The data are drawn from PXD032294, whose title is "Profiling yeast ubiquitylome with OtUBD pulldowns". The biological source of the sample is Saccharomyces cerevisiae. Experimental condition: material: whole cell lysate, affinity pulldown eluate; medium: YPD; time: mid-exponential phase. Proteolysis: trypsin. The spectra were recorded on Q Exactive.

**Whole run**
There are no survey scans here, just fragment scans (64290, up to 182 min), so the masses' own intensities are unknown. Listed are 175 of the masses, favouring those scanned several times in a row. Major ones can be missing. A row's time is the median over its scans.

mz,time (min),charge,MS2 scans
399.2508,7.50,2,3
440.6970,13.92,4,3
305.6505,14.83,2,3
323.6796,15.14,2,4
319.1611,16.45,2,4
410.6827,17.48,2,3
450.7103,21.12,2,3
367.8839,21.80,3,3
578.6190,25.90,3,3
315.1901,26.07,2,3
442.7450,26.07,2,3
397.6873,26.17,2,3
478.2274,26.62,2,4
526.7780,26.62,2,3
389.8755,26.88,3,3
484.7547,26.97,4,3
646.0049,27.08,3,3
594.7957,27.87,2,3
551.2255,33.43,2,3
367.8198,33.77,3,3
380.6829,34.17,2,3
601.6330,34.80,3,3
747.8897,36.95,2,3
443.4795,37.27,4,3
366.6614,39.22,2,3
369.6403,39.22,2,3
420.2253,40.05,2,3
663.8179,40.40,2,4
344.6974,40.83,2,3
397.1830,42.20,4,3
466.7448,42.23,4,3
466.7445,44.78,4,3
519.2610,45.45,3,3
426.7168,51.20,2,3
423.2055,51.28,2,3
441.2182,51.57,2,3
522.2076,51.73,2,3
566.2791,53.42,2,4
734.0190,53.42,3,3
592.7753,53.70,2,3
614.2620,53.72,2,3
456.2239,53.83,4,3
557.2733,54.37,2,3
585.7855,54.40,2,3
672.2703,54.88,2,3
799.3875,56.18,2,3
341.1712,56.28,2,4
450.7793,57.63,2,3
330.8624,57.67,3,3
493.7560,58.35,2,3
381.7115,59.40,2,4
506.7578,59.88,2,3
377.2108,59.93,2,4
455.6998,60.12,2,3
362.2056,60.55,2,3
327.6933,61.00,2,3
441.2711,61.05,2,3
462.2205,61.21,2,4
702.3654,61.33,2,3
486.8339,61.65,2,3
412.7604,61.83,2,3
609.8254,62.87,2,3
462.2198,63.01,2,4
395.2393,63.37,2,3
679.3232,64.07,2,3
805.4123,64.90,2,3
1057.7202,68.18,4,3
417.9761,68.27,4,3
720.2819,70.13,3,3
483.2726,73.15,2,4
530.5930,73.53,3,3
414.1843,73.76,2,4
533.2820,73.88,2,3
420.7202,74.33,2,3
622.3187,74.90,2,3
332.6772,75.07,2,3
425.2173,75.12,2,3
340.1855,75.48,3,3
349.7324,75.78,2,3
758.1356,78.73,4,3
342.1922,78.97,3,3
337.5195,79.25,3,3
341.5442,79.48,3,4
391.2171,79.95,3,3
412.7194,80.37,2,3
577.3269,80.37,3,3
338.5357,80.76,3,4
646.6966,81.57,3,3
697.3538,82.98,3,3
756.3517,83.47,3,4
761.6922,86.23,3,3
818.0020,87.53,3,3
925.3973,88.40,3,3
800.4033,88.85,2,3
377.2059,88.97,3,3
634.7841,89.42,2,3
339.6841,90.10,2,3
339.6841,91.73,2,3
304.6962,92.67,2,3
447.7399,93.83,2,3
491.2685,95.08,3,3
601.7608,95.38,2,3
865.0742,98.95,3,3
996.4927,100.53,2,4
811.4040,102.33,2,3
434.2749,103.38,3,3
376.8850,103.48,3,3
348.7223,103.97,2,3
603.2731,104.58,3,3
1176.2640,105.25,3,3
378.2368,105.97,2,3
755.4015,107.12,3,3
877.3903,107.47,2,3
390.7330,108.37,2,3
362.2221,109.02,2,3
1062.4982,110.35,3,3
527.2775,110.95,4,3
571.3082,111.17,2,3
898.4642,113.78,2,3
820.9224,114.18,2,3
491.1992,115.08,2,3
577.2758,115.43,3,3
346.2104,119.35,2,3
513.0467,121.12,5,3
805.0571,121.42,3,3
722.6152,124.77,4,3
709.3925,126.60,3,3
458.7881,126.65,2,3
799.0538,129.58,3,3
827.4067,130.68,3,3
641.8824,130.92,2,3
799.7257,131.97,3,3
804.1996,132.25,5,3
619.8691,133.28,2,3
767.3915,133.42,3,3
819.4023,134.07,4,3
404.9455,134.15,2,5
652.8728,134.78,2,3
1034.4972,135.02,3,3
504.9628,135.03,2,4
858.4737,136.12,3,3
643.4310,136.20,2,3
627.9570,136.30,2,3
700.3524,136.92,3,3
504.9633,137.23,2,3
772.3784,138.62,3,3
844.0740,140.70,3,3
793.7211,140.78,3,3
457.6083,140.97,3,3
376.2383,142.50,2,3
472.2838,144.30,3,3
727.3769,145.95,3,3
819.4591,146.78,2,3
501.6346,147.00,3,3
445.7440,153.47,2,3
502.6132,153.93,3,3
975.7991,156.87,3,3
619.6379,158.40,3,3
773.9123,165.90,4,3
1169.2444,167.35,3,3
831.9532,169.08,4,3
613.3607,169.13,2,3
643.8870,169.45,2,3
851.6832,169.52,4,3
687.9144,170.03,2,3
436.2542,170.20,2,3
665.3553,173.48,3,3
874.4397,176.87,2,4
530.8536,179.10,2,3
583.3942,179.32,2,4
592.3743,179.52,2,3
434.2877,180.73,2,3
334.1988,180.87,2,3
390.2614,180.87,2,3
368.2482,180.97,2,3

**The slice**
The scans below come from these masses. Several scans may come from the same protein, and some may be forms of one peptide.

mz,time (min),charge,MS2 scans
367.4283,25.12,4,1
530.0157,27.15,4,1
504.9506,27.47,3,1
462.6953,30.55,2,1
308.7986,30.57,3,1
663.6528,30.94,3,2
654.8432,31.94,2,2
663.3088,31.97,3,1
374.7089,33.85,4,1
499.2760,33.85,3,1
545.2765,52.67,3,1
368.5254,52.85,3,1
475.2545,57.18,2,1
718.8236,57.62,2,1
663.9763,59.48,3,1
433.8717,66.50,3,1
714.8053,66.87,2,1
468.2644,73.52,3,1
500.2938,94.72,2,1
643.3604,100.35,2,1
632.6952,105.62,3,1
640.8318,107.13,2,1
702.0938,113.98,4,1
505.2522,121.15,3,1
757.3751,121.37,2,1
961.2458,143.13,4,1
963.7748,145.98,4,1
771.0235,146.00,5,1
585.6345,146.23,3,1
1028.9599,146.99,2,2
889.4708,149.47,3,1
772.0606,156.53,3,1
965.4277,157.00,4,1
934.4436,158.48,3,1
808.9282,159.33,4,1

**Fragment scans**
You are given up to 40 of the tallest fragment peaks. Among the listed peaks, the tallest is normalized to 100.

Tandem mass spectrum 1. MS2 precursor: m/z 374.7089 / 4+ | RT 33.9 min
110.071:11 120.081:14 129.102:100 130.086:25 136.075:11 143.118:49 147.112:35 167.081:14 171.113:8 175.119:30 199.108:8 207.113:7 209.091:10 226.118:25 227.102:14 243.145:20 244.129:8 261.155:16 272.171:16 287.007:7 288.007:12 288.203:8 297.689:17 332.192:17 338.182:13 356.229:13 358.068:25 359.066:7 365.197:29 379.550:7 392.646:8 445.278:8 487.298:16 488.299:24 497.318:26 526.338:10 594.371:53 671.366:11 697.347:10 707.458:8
Peptide: [Gln->pyro-Glu]-QKKDDVKPELANK - 99%
Protein: Clustered mitochondria protein 1 (CLU1, Q03690)
Peak annotations:
y1-18: 129.102
y1-17: 130.086
y1: 147.112
y2-18: 243.145
y2-17: 244.129
y2: 261.155
y3: 332.192
y4: 445.278
y6: 671.366
b6: 697.347

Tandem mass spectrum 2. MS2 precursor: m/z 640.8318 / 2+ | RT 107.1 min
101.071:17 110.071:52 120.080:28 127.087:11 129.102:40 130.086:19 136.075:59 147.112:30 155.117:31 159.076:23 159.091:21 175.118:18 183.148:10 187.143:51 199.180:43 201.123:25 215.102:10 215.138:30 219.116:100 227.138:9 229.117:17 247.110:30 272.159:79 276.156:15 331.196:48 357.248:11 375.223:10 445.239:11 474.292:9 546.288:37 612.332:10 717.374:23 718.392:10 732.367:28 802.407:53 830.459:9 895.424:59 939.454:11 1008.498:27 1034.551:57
Peptide: M[Oxidation]VGFLNEVVEK - 99%
Protein: V-type proton ATPase subunit a, Golgi isoform (STV1, P37296)
Peak annotations:
Imm-F: 120.080
y1-18: 129.102
y1-17: 130.086
y1: 147.112
a2: 219.116
b2: 247.110
y2: 276.156
y3: 375.223
y4: 474.292
y6: 717.374
y7: 830.459
y9: 1034.551

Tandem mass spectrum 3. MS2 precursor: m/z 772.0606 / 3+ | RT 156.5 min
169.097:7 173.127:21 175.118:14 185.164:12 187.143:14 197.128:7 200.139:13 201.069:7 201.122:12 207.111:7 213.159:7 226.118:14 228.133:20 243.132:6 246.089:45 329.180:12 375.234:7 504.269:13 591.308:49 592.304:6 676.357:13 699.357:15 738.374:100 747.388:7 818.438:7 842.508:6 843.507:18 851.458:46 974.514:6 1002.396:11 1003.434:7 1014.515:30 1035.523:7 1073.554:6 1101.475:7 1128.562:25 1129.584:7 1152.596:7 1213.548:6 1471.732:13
Peptide: MNIELNKETLNYLFSESLR - 99%
Protein: U3 small nucleolar RNA-associated protein 6 (UTP6, Q02354)
Peak annotations:
int(SL-28): 173.127
y1: 175.118
int(NI-28): 200.139
int(SL): 201.122
int(NI): 228.133
int(IE): 243.132
b2: 246.089
int(TLN): 329.180
y3: 375.234
y5: 591.308
y6: 738.374
y7: 851.458
y8: 1014.515
y9: 1128.562
y12: 1471.732

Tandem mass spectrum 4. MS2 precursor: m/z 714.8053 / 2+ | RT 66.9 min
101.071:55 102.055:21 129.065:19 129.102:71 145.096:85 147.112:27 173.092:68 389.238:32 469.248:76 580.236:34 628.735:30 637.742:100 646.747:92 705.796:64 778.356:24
Peptide: unknown

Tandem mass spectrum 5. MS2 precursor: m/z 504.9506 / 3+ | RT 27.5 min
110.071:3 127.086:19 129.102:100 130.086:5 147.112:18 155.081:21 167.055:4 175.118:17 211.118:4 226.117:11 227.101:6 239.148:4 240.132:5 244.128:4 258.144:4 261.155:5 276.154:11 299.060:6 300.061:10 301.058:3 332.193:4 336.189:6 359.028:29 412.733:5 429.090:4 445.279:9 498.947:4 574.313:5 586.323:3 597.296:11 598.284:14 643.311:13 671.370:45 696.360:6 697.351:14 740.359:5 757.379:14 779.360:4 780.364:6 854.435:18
Against scan 1, this peptide measures about 17.02 Da heavier. Shared peaks include scan 1's y1, y2, y3, y4 and y6.
Peptide: QKKDDVKPELANK - 99%
Protein: Clustered mitochondria protein 1 (CLU1, Q03690)
Peak annotations:
y1-18: 129.102
y1-17: 130.086
y1: 147.112
b2-18: 239.148
b2-17: 240.132
y2-17: 244.128
y2: 261.155
y3: 332.193
y6^2+: 336.189
b7-18^2+: 412.733
y4: 445.279
precursor-18^3+: 498.947
y5: 574.313
b5-18: 597.296
b5-17: 598.284
y6: 671.370
b6-18: 696.360
b6-17: 697.351

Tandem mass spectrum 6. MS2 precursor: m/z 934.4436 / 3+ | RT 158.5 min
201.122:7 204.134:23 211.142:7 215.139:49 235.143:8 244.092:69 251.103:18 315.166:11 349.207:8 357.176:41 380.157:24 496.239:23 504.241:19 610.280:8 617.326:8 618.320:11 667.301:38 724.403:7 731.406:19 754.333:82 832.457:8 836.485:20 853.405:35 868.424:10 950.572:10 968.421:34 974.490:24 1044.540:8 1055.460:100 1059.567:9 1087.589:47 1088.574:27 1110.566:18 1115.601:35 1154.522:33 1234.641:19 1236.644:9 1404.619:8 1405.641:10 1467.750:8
Peptide: DQIFLKDNIFYSYVSDVSGNYEGK - 90%
Protein: Clustered mitochondria protein 1 (CLU1, Q03690)
Peak annotations:
y2: 204.134
b2: 244.092
int(YS): 251.103
y3-18: 315.166
b3: 357.176
y4: 496.239
b4: 504.241
y5: 610.280
b5: 617.326
y6: 667.301
y7: 754.333
y8: 853.405
y9: 968.421
b8: 974.490
y10: 1055.460
y11: 1154.522
b10: 1234.641
y13: 1404.619

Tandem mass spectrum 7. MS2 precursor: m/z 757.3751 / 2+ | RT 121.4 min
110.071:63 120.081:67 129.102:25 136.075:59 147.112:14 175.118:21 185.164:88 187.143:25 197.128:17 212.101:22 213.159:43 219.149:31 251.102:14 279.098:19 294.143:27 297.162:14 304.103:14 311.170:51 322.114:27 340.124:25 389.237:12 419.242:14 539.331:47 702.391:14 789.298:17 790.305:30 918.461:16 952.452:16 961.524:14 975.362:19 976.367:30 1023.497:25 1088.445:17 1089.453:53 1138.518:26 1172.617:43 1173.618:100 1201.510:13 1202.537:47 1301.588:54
Peptide: IVYDADFDSVLEK - 99%
Protein: Clustered mitochondria protein 1 (CLU1, Q03690)
Peak annotations:
Imm-F: 120.081
y1-18: 129.102
Imm-Y: 136.075
y1: 147.112
a2: 185.164
b2: 213.159
y3: 389.237
y8: 952.452
y9: 1023.497
y10: 1138.518
y11: 1301.588

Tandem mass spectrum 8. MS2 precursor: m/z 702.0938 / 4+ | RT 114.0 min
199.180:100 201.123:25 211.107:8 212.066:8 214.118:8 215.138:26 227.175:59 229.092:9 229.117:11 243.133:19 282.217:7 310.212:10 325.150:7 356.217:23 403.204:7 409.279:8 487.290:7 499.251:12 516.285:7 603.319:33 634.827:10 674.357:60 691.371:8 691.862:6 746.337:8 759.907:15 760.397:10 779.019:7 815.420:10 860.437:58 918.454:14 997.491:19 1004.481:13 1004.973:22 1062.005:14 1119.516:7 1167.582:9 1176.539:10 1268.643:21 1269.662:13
Peptide: LLEVNNDGDSTEHITGLHWASINNR - 99%
Protein: Palmitoyltransferase AKR1 (AKR1, P39010)
Peak annotations:
a2: 199.180
int(SI): 201.123
int(EV-18): 211.107
int(VN): 214.118
int(IT): 215.138
b2: 227.175
int(NN): 229.092
int(EV): 229.117
int(LE): 243.133
b3: 356.217
y3: 403.204
y8^2+: 499.251
y4: 516.285
y5: 603.319
y11^2+: 634.827
y6: 674.357
y12^2+: 691.371
y20^3+: 746.337
y13^2+: 759.907
y14-18^2+: 815.420
y7: 860.437
y16^2+: 918.454
y8: 997.491
y18^2+: 1004.481
y19^2+: 1062.005
y10: 1167.582
y11: 1268.643

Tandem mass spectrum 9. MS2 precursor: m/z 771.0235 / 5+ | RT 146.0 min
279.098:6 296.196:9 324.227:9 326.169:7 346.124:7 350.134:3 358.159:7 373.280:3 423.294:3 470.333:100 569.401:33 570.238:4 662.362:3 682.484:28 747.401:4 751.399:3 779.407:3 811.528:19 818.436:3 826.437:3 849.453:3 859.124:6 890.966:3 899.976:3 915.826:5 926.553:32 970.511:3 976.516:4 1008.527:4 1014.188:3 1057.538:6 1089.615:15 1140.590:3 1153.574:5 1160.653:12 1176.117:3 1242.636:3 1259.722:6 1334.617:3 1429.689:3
Peptide: ELTEDLKLNDEEIKKPTDGKPVVVAYDELVPLIK - 90%
Protein: Clustered mitochondria protein 1 (CLU1, Q03690)
Peak annotations:
int(YD): 279.098
int(PVV): 296.196
int(PLI): 324.227
b3-18: 326.169
int(TED): 346.124
int(AYD): 350.134
int(EDL): 358.159
y3: 373.280
int(LVPL): 423.294
y4: 470.333
y5: 569.401
b5-18: 570.238
y6: 682.484
y7: 811.528
b15-18^2+: 890.966
b15^2+: 899.976
y8: 926.553
b27^3+: 1014.188
y9: 1089.615
b20-17^2+: 1140.590
b10-18: 1153.574
y10: 1160.653
y11: 1259.722

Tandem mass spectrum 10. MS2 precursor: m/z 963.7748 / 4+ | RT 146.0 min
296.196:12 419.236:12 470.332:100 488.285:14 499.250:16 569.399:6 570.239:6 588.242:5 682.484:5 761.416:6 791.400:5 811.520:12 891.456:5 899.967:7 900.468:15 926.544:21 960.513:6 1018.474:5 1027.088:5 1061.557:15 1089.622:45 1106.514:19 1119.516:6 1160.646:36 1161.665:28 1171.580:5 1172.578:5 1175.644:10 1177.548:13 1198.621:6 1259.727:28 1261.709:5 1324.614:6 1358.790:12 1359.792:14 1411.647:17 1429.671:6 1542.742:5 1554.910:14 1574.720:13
Peptide: ELTEDLKLNDEEIKKPTDGKPVVVAYDELVPLIK via the M+1 peak - 60%
Protein: Clustered mitochondria protein 1 (CLU1, Q03690), if the peptide is right
Peak annotations:
int(PVV): 296.196
y4: 470.332
int(PTDGK): 499.250
y5: 569.399
b5-18: 570.239
b5: 588.242
y6: 682.484
y7: 811.520
b15-17^2+: 891.456
b15^2+: 899.967
b15^2+ 13C: 900.468
y8: 926.544
y19^2+: 1027.088
y9: 1089.622
y10: 1160.646
b10: 1171.580
b10 13C: 1172.578
y11: 1259.727
y12: 1358.790
y12 13C: 1359.792
b12-18: 1411.647
b12: 1429.671
b13: 1542.742
y14: 1554.910

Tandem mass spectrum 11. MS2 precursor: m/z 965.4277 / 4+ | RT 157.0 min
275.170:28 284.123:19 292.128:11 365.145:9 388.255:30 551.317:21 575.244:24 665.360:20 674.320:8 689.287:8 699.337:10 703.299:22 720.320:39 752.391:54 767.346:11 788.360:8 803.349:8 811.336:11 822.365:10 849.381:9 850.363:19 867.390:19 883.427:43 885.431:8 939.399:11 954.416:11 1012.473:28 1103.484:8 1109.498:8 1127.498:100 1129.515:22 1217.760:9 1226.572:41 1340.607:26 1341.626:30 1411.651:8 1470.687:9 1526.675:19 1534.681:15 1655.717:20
Peptide: AYEENLFSYNPDAYQVEGIEDANVDEMSNYLQK - 99%
Protein: Clustered mitochondria protein 1 (CLU1, Q03690)
Peak annotations:
y2: 275.170
int(PDA): 284.123
int(YQ): 292.128
int(SYN): 365.145
y3: 388.255
y4: 551.317
int(PDAYQ): 575.244
y5: 665.360
b6: 720.320
y6: 752.391
b7-18: 849.381
b7-17: 850.363
b7: 867.390
y7: 883.427
b8: 954.416
y8: 1012.473
y9-18: 1109.498
y9: 1127.498
y10: 1226.572
y11: 1340.607
y12: 1411.651
y13: 1526.675
y14: 1655.717

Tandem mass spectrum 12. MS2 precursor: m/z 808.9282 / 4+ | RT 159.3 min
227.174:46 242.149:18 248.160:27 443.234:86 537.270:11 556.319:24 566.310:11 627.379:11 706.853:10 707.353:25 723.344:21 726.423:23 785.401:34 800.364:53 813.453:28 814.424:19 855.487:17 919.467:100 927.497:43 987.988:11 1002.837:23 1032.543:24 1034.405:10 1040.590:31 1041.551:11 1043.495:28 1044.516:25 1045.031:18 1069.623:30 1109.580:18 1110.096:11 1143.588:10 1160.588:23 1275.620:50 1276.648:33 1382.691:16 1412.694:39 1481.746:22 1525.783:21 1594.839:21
Peptide: ILDTTEQTLHTELLVIHDQLPVWSAMTK - 90%
Protein: V-type proton ATPase subunit a, Golgi isoform (STV1, P37296)
Peak annotations:
b2: 227.174
y2: 248.160
y5: 537.270
y12^2+: 706.853
y6: 723.344
y8: 919.467
y26^3+: 1002.837
y9: 1032.543
y19^2+: 1109.580
y10-17: 1143.588
y11: 1275.620
b12: 1382.691
y12: 1412.694
y13: 1525.783

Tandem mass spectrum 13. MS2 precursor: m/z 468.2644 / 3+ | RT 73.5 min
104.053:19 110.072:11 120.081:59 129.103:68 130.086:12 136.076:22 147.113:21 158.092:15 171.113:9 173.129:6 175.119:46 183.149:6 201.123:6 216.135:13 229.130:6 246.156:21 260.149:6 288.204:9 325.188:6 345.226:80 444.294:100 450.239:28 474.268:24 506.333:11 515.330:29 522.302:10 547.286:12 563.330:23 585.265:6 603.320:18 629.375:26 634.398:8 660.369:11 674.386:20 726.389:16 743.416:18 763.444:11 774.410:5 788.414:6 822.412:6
Peptide: SKFSPLNNAVVAR - 98%
Protein: Palmitoyltransferase AKR1 (AKR1, P39010)
Peak annotations:
Imm-F: 120.081
y1-17: 158.092
int(AV): 171.113
y1: 175.119
b2: 216.135
y2-17: 229.130
y2: 246.156
int(PLN): 325.188
y3: 345.226
y4: 444.294
b4: 450.239
y5: 515.330
b5: 547.286
y6: 629.375
b6: 660.369
y7-17: 726.389
y7: 743.416
b7: 774.410

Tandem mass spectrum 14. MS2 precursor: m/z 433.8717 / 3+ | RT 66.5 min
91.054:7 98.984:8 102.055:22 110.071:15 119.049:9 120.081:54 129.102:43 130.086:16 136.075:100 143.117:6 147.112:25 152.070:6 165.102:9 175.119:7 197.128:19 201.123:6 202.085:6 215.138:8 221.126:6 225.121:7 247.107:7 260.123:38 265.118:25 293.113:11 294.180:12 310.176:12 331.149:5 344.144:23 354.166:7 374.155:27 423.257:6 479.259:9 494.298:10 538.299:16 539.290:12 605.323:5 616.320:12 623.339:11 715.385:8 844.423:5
Peptide: YEYEVHANFK - 99%
Protein: U3 small nucleolar RNA-associated protein 6 (UTP6, Q02354)
Peak annotations:
Imm-E: 102.055
Imm-H: 110.071
Imm-F: 120.081
y1-18: 129.102
y1-17: 130.086
Imm-Y: 136.075
y1: 147.112
a2: 265.118
b2: 293.113
y2: 294.180
y4: 479.259
y5: 616.320
y6: 715.385
y7: 844.423

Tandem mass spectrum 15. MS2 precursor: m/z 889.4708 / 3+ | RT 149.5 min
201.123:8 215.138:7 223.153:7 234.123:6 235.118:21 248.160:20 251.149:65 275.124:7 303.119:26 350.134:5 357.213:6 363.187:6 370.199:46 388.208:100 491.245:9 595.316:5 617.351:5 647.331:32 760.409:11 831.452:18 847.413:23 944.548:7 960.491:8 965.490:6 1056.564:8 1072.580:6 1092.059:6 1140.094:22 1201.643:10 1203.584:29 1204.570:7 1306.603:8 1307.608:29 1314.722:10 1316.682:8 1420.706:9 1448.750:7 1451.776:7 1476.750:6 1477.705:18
Peptide: IHHPAPTSIFNHLEQLALGVQDTK - 99%
Protein: Clustered mitochondria protein 1 (CLU1, Q03690)
Peak annotations:
int(SI): 201.123
a2: 223.153
int(HP): 235.118
y2: 248.160
b2: 251.149
int(HH): 275.124
y3: 363.187
b3-18: 370.199
b3: 388.208
y4: 491.245
y6: 647.331
y7: 760.409
y8: 831.452
y9: 944.548
y10: 1072.580
y21^2+: 1140.094
y11: 1201.643
y12: 1314.722
b13-17: 1448.750
y13: 1451.776

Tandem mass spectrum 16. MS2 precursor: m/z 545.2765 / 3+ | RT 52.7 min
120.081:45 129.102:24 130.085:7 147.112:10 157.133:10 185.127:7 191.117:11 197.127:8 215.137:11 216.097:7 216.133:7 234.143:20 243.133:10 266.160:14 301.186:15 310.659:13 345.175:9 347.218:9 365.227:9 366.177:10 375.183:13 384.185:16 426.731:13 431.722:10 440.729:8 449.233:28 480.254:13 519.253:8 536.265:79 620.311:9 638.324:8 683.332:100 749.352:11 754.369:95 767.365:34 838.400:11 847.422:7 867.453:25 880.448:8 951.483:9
Peptide: HKVN[Deamidated]GTELAFSSQSK - 99%
Protein: Clustered mitochondria protein 1 (CLU1, Q03690)
Peak annotations:
Imm-F: 120.081
y1-18: 129.102
y1-17: 130.085
y1: 147.112
int(LA-28): 157.133
int(LA): 185.127
int(EL-28): 215.137
int(SQ): 216.097
y2-18: 216.133
y2: 234.143
int(EL): 243.133
b2: 266.160
b6-18^2+: 310.659
y3-17: 345.175
b3-18: 347.218
b3: 365.227
b7-18^2+: 375.183
b7^2+: 384.185
b8-18^2+: 431.722
b8^2+: 440.729
y4: 449.233
b4: 480.254
y5: 536.265
b6-18: 620.311
b6: 638.324
y6: 683.332
b7-18: 749.352
y7: 754.369
b7: 767.365
y8: 867.453
b8: 880.448
b9: 951.483

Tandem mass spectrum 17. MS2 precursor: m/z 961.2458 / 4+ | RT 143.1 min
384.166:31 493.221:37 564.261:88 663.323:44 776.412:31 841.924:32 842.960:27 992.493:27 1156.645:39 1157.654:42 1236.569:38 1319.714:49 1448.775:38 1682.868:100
Peptide: WSQIAVHAVHSASVNSVQWAPHEYGPLLLVASSDGK via the M+1 peak - 55%
Protein: Protein transport protein SEC13 (SEC13, Q04491), if the peptide is right
Peak annotations:
b3-18: 384.166
y5: 493.221
y6: 564.261
y7: 663.323
y8: 776.412
y12: 1156.645
y12 13C: 1157.654
y13: 1319.714
y14: 1448.775
y16: 1682.868

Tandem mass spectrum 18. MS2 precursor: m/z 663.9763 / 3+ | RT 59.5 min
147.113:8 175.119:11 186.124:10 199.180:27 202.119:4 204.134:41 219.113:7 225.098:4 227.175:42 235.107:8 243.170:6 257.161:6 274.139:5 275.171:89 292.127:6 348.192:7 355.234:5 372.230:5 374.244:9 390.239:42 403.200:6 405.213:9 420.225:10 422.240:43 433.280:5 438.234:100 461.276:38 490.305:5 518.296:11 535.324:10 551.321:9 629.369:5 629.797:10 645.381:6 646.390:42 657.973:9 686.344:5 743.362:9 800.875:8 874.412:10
Peptide: QNFDNIEETGNRYPHR - 90%
Protein: Clustered mitochondria protein 1 (CLU1, Q03690)
Peak annotations:
y1: 175.119
b2-18: 225.098
y10^2+: 629.797
precursor-18^3+: 657.973
y11^2+: 686.344
y12^2+: 743.362
y13^2+: 800.875
y14^2+: 874.412

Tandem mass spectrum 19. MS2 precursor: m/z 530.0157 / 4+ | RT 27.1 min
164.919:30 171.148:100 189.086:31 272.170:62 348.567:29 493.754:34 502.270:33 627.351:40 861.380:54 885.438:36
Peptide: KQLAQDQMSTTGSNSAGHKK - 60%
Protein: Clustered mitochondria protein 1 (CLU1, Q03690), if the peptide is right
Peak annotations:
y10^2+: 493.754
y6: 627.351
y9: 885.438

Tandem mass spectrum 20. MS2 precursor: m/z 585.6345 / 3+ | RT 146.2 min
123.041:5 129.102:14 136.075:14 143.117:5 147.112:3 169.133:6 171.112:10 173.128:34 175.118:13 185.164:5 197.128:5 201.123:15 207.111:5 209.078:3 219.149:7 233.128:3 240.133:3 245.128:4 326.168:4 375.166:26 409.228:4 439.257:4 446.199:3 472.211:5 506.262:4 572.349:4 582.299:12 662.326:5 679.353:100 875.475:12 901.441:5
Peptide: SLSFAPYNPVPPFYR - 90%
Protein: Clustered mitochondria protein 1 (CLU1, Q03690)
Peak annotations:
Imm-Y: 136.075
int(PV-28): 169.133
a2: 173.128
y1: 175.118
int(PV): 197.128
b2: 201.123
int(PF): 245.128
int(PYN): 375.166
int(APYN): 446.199
b5: 506.262
y4: 582.299
y5-17: 662.326
y5: 679.353
y7: 875.475

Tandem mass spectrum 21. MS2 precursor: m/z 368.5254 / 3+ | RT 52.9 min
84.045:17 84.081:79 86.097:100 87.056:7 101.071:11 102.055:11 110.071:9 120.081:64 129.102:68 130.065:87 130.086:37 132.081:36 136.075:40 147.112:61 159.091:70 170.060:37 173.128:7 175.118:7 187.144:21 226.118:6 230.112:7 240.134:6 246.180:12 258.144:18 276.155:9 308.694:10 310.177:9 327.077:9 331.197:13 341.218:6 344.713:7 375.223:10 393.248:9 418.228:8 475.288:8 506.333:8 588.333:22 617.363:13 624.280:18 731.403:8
Peptide: WWNNKVEK - 99%
Protein: Clustered mitochondria protein 1 (CLU1, Q03690)
Peak annotations:
Imm-E-18: 84.045
Imm-K-17: 84.081
Imm-N: 87.056
Imm-E: 102.055
y1-18: 129.102
y1-17: 130.086
y1: 147.112
Imm-W: 159.091
y2-18: 258.144
y2: 276.155
y3: 375.223
y5: 617.363
y6: 731.403

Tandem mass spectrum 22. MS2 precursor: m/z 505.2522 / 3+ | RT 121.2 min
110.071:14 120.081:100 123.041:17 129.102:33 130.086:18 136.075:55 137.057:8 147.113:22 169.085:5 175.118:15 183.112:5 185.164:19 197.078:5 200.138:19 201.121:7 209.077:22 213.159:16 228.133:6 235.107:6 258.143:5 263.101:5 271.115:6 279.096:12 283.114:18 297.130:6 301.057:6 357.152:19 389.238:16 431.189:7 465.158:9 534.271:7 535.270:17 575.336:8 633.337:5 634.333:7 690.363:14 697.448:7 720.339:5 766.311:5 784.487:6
The same neutral mass as scan 7, in a different charge state and at about the same time. Recurring here: that scan's b2, y1 and y3.
Peptide: IVYDADFDSVLEK - 90%
Protein: Clustered mitochondria protein 1 (CLU1, Q03690)
Peak annotations:
Imm-F: 120.081
y1-18: 129.102
y1-17: 130.086
Imm-Y: 136.075
y1: 147.113
a2: 185.164
b2: 213.159
int(DF-28): 235.107
y2-18: 258.143
int(DF): 263.101
int(YD): 279.096
y3: 389.238
int(YDAD): 465.158
y5: 575.336
y6: 690.363

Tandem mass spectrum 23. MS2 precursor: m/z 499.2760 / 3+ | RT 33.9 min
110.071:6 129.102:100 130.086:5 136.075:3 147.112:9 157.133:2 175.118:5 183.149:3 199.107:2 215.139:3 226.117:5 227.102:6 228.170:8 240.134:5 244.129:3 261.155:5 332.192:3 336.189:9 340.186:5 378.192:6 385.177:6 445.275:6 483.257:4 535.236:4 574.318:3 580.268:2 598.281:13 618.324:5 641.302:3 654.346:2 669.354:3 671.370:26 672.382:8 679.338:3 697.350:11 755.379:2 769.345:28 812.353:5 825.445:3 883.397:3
The same neutral mass as scan 1, at another charge and at about the same time. The peaks in common include that scan's b6, y1, y2, y3, y4 and y6.
Peptide: [Gln->pyro-Glu]-QKKDDVKPELANK - 99%
Protein: Clustered mitochondria protein 1 (CLU1, Q03690)
Peak annotations:
y1-18: 129.102
y1-17: 130.086
y1: 147.112
b2: 240.134
y2-17: 244.129
y2: 261.155
y3: 332.192
y6^2+: 336.189
int(PEL): 340.186
y4: 445.275
b4: 483.257
y5: 574.318
b5-18: 580.268
b5: 598.281
y6-17: 654.346
a6: 669.354
y6: 671.370
b6-18: 679.338
b6: 697.350
b7: 825.445

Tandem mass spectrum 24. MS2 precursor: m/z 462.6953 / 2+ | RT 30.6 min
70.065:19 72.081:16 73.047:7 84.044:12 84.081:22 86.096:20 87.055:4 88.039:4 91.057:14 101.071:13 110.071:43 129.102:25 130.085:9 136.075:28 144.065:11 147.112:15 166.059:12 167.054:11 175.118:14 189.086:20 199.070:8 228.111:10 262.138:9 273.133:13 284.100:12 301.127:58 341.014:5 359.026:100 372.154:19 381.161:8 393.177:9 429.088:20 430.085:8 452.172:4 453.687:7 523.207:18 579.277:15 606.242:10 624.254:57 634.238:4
Peptide: YHTAC[Methylthio]QR - 99%
Protein: Palmitoyltransferase AKR1 (AKR1, P39010)
Peak annotations:
Imm-Q-17: 84.044
Imm-Q: 101.071
Imm-H: 110.071
Imm-Y: 136.075
y1: 175.118
a2: 273.133
b2: 301.127
y6-18^2+: 372.154
y6^2+: 381.161
y3: 452.172
precursor-18^2+: 453.687
y4: 523.207
y5-18: 606.242
y5: 624.254

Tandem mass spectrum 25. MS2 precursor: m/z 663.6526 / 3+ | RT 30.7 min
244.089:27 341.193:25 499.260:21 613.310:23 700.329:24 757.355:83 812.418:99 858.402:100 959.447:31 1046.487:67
Peptide: KQLAQDQMSTTGSNSAGHK - 99%
Protein: Clustered mitochondria protein 1 (CLU1, Q03690)
Peak annotations:
int(QD): 244.089
y3: 341.193
y5: 499.260
y6: 613.310
y7: 700.329
y8: 757.355
b7: 812.418
y9: 858.402
y10: 959.447
y11: 1046.487

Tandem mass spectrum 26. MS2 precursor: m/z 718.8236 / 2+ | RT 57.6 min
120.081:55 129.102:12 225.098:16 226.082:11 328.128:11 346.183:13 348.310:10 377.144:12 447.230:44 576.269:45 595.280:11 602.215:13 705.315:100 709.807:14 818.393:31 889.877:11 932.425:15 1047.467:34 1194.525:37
Peptide: QNFDNIEETGNR - 99%
Protein: Clustered mitochondria protein 1 (CLU1, Q03690)
Peak annotations:
Imm-F: 120.081
b2-18: 225.098
b2-17: 226.082
y3: 346.183
int(NFD): 377.144
y4: 447.230
y5: 576.269
b5-17: 602.215
y6: 705.315
precursor-18^2+: 709.807
y7: 818.393
y8: 932.425
y9: 1047.467
y10: 1194.525

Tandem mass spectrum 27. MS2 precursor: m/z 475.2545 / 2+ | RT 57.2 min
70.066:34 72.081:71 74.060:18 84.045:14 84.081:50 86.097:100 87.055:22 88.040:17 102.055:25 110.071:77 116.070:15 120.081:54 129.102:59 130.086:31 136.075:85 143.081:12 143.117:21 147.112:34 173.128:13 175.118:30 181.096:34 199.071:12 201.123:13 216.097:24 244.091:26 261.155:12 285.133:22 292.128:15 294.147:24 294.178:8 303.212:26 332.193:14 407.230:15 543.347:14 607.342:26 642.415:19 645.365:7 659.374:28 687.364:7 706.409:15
Peptide: NEVSLIM[Oxidation]K - 99%
Protein: U3 small nucleolar RNA-associated protein 6 (UTP6, Q02354)
Peak annotations:
Imm-V: 72.081
Imm-E-18: 84.045
Imm-K-17: 84.081
Imm-L/I: 86.097
a1: 87.055
Imm-E: 102.055
y1-18: 129.102
y1-17: 130.086
y1: 147.112
a2: 216.097
b2: 244.091
y2: 294.147
y3: 407.230
y5-64: 543.347
y5: 607.342
y6-64: 642.415
y6: 706.409

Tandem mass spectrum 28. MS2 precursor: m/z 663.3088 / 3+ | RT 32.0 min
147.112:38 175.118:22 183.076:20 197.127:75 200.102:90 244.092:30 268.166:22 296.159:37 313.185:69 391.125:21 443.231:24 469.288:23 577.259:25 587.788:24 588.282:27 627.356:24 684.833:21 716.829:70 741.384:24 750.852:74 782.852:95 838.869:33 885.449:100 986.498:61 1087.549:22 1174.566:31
Peptide: [Gln->pyro-Glu]-QLAQDQM[Oxidation]STTGSNSAGHKK - 99%
Protein: Clustered mitochondria protein 1 (CLU1, Q03690)
Peak annotations:
y1: 147.112
a2: 197.127
int(AQ): 200.102
int(QD): 244.092
a3: 268.166
b3: 296.159
int(LAQ): 313.185
int(DQM[Oxidation]): 391.125
y9^2+: 443.231
y4: 469.288
y12^2+: 587.788
y6: 627.356
y14-17^2+: 716.829
y15-64^2+: 750.852
y15^2+: 782.852
y9: 885.449
y10: 986.498
y11: 1087.549
y12: 1174.566

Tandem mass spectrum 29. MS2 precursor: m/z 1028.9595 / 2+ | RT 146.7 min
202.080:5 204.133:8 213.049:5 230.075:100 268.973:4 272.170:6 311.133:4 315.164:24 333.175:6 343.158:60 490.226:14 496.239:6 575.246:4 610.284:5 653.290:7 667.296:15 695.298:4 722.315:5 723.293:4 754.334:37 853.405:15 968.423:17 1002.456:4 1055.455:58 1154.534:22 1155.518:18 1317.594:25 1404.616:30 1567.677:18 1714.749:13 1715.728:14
Against scan 6, the neutral mass is about 744.40 Da lighter. The peaks in common include that scan's y5, y6, y7, y8, y9, y10, y11 and y13. Shifted by that mass: that scan's b10 to 490.226 (b4 here).
Peptide: DNIFYSYVSDVSGNYEGK - 99%
Protein: Clustered mitochondria protein 1 (CLU1, Q03690)
Peak annotations:
a2: 202.080
y2: 204.133
b2-17: 213.049
b2: 230.075
a3: 315.164
y3: 333.175
b3: 343.158
b4: 490.226
y4: 496.239
y5: 610.284
b5: 653.290
y6: 667.296
b6-18: 722.315
b6-17: 723.293
y7: 754.334
y8: 853.405
y9: 968.423
b8: 1002.456
y10: 1055.455
y11: 1154.534
y12: 1317.594
y13: 1404.616
y14: 1567.677
y15: 1714.749

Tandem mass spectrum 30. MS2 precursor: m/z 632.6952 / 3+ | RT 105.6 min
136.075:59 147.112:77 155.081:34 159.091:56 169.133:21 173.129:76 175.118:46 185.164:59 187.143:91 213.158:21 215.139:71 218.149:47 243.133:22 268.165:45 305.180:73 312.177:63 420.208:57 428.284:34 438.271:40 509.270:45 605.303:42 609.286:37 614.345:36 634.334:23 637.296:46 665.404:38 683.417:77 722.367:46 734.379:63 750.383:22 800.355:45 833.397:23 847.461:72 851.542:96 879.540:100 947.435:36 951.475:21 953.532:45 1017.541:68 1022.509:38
Peptide: RILAQTPVPGLLATM[Oxidation]GNK - 90%
Protein: Clustered mitochondria protein 1 (CLU1, Q03690)
Peak annotations:
y1: 147.112
int(PGL): 268.165
y10^2+: 509.270
y6: 637.296
b6-18: 665.404
b6: 683.417
y7: 750.383
a8: 851.542
b8: 879.540
y10: 1017.541

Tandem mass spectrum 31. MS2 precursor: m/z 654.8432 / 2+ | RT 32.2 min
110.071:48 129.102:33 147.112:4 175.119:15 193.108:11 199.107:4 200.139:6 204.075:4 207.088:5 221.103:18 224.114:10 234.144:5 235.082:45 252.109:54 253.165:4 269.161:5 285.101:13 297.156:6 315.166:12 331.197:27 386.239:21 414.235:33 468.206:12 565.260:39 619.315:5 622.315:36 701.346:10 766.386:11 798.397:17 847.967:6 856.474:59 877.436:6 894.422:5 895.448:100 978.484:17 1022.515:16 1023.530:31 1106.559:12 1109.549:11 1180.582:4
Peptide: KADVPPPSADPSK - 99%
Protein: Suppressor protein STM1 (STM1, P39015)
Peak annotations:
y1-18: 129.102
y1: 147.112
b2: 200.139
y2: 234.144
b3-18: 297.156
b3: 315.166
y3: 331.197
a4: 386.239
b4: 414.235
int(PPSAD): 468.206
int(PPPSAD): 565.260
y7: 701.346
y8: 798.397
y9-18: 877.436
y9: 895.448
b10: 978.484
y11: 1109.549
y12: 1180.582

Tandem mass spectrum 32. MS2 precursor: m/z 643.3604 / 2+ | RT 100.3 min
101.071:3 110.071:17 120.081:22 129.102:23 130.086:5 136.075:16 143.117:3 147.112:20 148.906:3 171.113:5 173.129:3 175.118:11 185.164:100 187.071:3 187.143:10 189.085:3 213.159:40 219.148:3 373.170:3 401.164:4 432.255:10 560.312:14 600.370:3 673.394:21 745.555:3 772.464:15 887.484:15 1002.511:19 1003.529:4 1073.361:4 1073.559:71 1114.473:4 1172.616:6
Peptide: IVADDVIQGISR - 99%
Protein: Non-structural maintenance of chromosome element 5 (NSE5, Q03718)
Peak annotations:
Imm-Q: 101.071
int(VA-28): 143.117
int(VA): 171.113
y1: 175.118
a2: 185.164
int(AD): 187.071
b2: 213.159
int(VADD): 401.164
y4: 432.255
y5: 560.312
y6: 673.394
y7: 772.464
y8: 887.484
y9: 1002.511
y10: 1073.559
y11: 1172.616

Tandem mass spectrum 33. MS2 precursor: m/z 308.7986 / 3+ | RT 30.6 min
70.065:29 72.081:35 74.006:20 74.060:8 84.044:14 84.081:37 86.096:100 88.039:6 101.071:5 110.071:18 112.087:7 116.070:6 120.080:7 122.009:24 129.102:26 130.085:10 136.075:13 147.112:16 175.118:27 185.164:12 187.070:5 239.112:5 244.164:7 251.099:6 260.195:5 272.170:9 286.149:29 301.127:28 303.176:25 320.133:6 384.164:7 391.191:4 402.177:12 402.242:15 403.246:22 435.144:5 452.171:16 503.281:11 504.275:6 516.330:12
Same neutral mass as scan 24, in a different charge state and at about the same time. Shared peaks include scan 24's b2, y1 and y3.
Peptide: YHTAC[Methylthio]QR - 98%
Protein: Palmitoyltransferase AKR1 (AKR1, P39010)
Peak annotations:
Imm-T: 74.060
Imm-Q-17: 84.044
Imm-Q: 101.071
Imm-H: 110.071
Imm-R-17: 112.087
Imm-Y: 136.075
y1: 175.118
y2-17: 286.149
b2: 301.127
y2: 303.176
b3-18: 384.164
b3: 402.177
y3-17: 435.144
y3: 452.171

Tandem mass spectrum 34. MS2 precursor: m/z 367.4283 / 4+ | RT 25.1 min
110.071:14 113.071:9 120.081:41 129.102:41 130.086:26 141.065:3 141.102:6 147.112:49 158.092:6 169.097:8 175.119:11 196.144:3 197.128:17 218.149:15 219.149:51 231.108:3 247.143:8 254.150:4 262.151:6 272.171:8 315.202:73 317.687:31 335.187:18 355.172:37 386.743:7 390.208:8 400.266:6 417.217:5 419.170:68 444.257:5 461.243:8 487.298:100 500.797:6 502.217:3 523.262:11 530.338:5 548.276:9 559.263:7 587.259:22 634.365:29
Peptide: QLGMNHTHSAQSR - 90%
Protein: Clustered mitochondria protein 1 (CLU1, Q03690)
Peak annotations:
Imm-H: 110.071
y1-17: 158.092
y1: 175.119
y2: 262.151
y3: 390.208
y4: 461.243
y5: 548.276

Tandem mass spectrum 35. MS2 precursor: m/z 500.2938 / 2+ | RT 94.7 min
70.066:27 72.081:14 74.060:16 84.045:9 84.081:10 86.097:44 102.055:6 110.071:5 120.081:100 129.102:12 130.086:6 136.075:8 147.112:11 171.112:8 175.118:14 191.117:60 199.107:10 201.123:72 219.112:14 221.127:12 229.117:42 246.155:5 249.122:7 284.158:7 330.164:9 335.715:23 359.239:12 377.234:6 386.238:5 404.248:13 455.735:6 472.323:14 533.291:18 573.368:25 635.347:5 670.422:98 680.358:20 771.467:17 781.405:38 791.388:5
Peptide: DLTPTILAR - 99%
Protein: AP-1 complex subunit sigma-1 (APS1, P35181)
Peak annotations:
Imm-P: 70.066
Imm-T: 74.060
Imm-L/I: 86.097
int(TP-28): 171.112
y1: 175.118
int(TP): 199.107
a2: 201.123
b2: 229.117
y2: 246.155
b3: 330.164
y6^2+: 335.715
y3: 359.239
y7-18^2+: 377.234
y7^2+: 386.238
y4: 472.323
y5: 573.368
y6: 670.422
y7: 771.467
Probably co-isolated: AFTFEGSLK/2 at m/z 500.26, with y1 147.112, b2 219.112, y4 404.248, y5 533.291, y6 680.358, y7 781.405

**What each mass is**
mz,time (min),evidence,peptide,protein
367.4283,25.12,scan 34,QLGMNHTHSAQSR,CLU1
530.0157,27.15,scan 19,KQLAQDQMSTTGSNSAGHKK (uncertain),"CLU1, if the peptide is right"
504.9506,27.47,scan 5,QKKDDVKPELANK,CLU1
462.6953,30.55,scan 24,YHTAC[Methylthio]QR,AKR1
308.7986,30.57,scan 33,YHTAC[Methylthio]QR,AKR1
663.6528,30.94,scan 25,KQLAQDQMSTTGSNSAGHK,CLU1
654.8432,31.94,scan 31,KADVPPPSADPSK,STM1
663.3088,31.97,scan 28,[Gln->pyro-Glu]-QLAQDQM[Oxidation]STTGSNSAGHKK,CLU1
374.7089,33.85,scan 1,[Gln->pyro-Glu]-QKKDDVKPELANK,CLU1
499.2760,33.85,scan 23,[Gln->pyro-Glu]-QKKDDVKPELANK,CLU1
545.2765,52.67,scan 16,HKVN[Deamidated]GTELAFSSQSK,CLU1
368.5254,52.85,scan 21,WWNNKVEK,CLU1
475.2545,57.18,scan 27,NEVSLIM[Oxidation]K,UTP6
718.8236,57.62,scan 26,QNFDNIEETGNR,CLU1
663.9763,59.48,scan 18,QNFDNIEETGNRYPHR,CLU1
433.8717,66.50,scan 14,YEYEVHANFK,UTP6
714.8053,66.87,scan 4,unassigned,-
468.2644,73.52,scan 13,SKFSPLNNAVVAR,AKR1
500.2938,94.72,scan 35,DLTPTILAR,APS1
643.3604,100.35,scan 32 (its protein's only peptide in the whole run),IVADDVIQGISR,NSE5 (rests on one peptide)
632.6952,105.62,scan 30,RILAQTPVPGLLATM[Oxidation]GNK,CLU1
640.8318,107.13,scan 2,M[Oxidation]VGFLNEVVEK,STV1
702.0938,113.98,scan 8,LLEVNNDGDSTEHITGLHWASINNR,AKR1
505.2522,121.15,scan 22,IVYDADFDSVLEK,CLU1
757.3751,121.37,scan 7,IVYDADFDSVLEK,CLU1
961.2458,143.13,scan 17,WSQIAVHAVHSASVNSVQWAPHEYGPLLLVASSDGK via the M+1 peak (uncertain),"SEC13, if the peptide is right"
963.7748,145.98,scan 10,ELTEDLKLNDEEIKKPTDGKPVVVAYDELVPLIK via the M+1 peak (uncertain),"CLU1, if the peptide is right"
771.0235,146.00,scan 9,ELTEDLKLNDEEIKKPTDGKPVVVAYDELVPLIK,CLU1
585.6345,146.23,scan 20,SLSFAPYNPVPPFYR,CLU1
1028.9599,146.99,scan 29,DNIFYSYVSDVSGNYEGK,CLU1
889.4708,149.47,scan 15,IHHPAPTSIFNHLEQLALGVQDTK,CLU1
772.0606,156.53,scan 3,MNIELNKETLNYLFSESLR,UTP6
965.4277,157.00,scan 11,AYEENLFSYNPDAYQVEGIEDANVDEMSNYLQK,CLU1
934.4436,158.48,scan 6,DQIFLKDNIFYSYVSDVSGNYEGK,CLU1
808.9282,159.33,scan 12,ILDTTEQTLHTELLVIHDQLPVWSAMTK,STV1

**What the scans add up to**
- Scans 1, 5, 6, 7, 9, 11, 15, 16, 18, 20, 21, 22, 23, 25, 26, 28, 29, 30 and 34: 16 peptides of Clustered mitochondria protein 1 (CLU1, Q03690). These scans cover residues 219-233, 420-443, 485-502, 534-546, 557-571, 598-613, 625-632, 640-672, 777-810, 1100-1123, 1181-1193, 1210-1229 and 1234-1246 of its 1277 residues. Scans 10 and 19 may belong here too.
- Scans 2 and 12: 2 peptides of V-type proton ATPase subunit a, Golgi isoform (STV1, P37296). These scans cover residues 67-77 and 335-362 of its 890 residues.
- Scans 3, 14 and 27: 3 peptides of U3 small nucleolar RNA-associated protein 6 (UTP6, Q02354). These scans cover residues 27-34, 153-162 and 300-318 of its 440 residues.
- Scans 8, 13, 24 and 33: 3 peptides of Palmitoyltransferase AKR1 (AKR1, P39010). These scans cover residues 77-83, 97-121 and 483-495 of its 764 residues.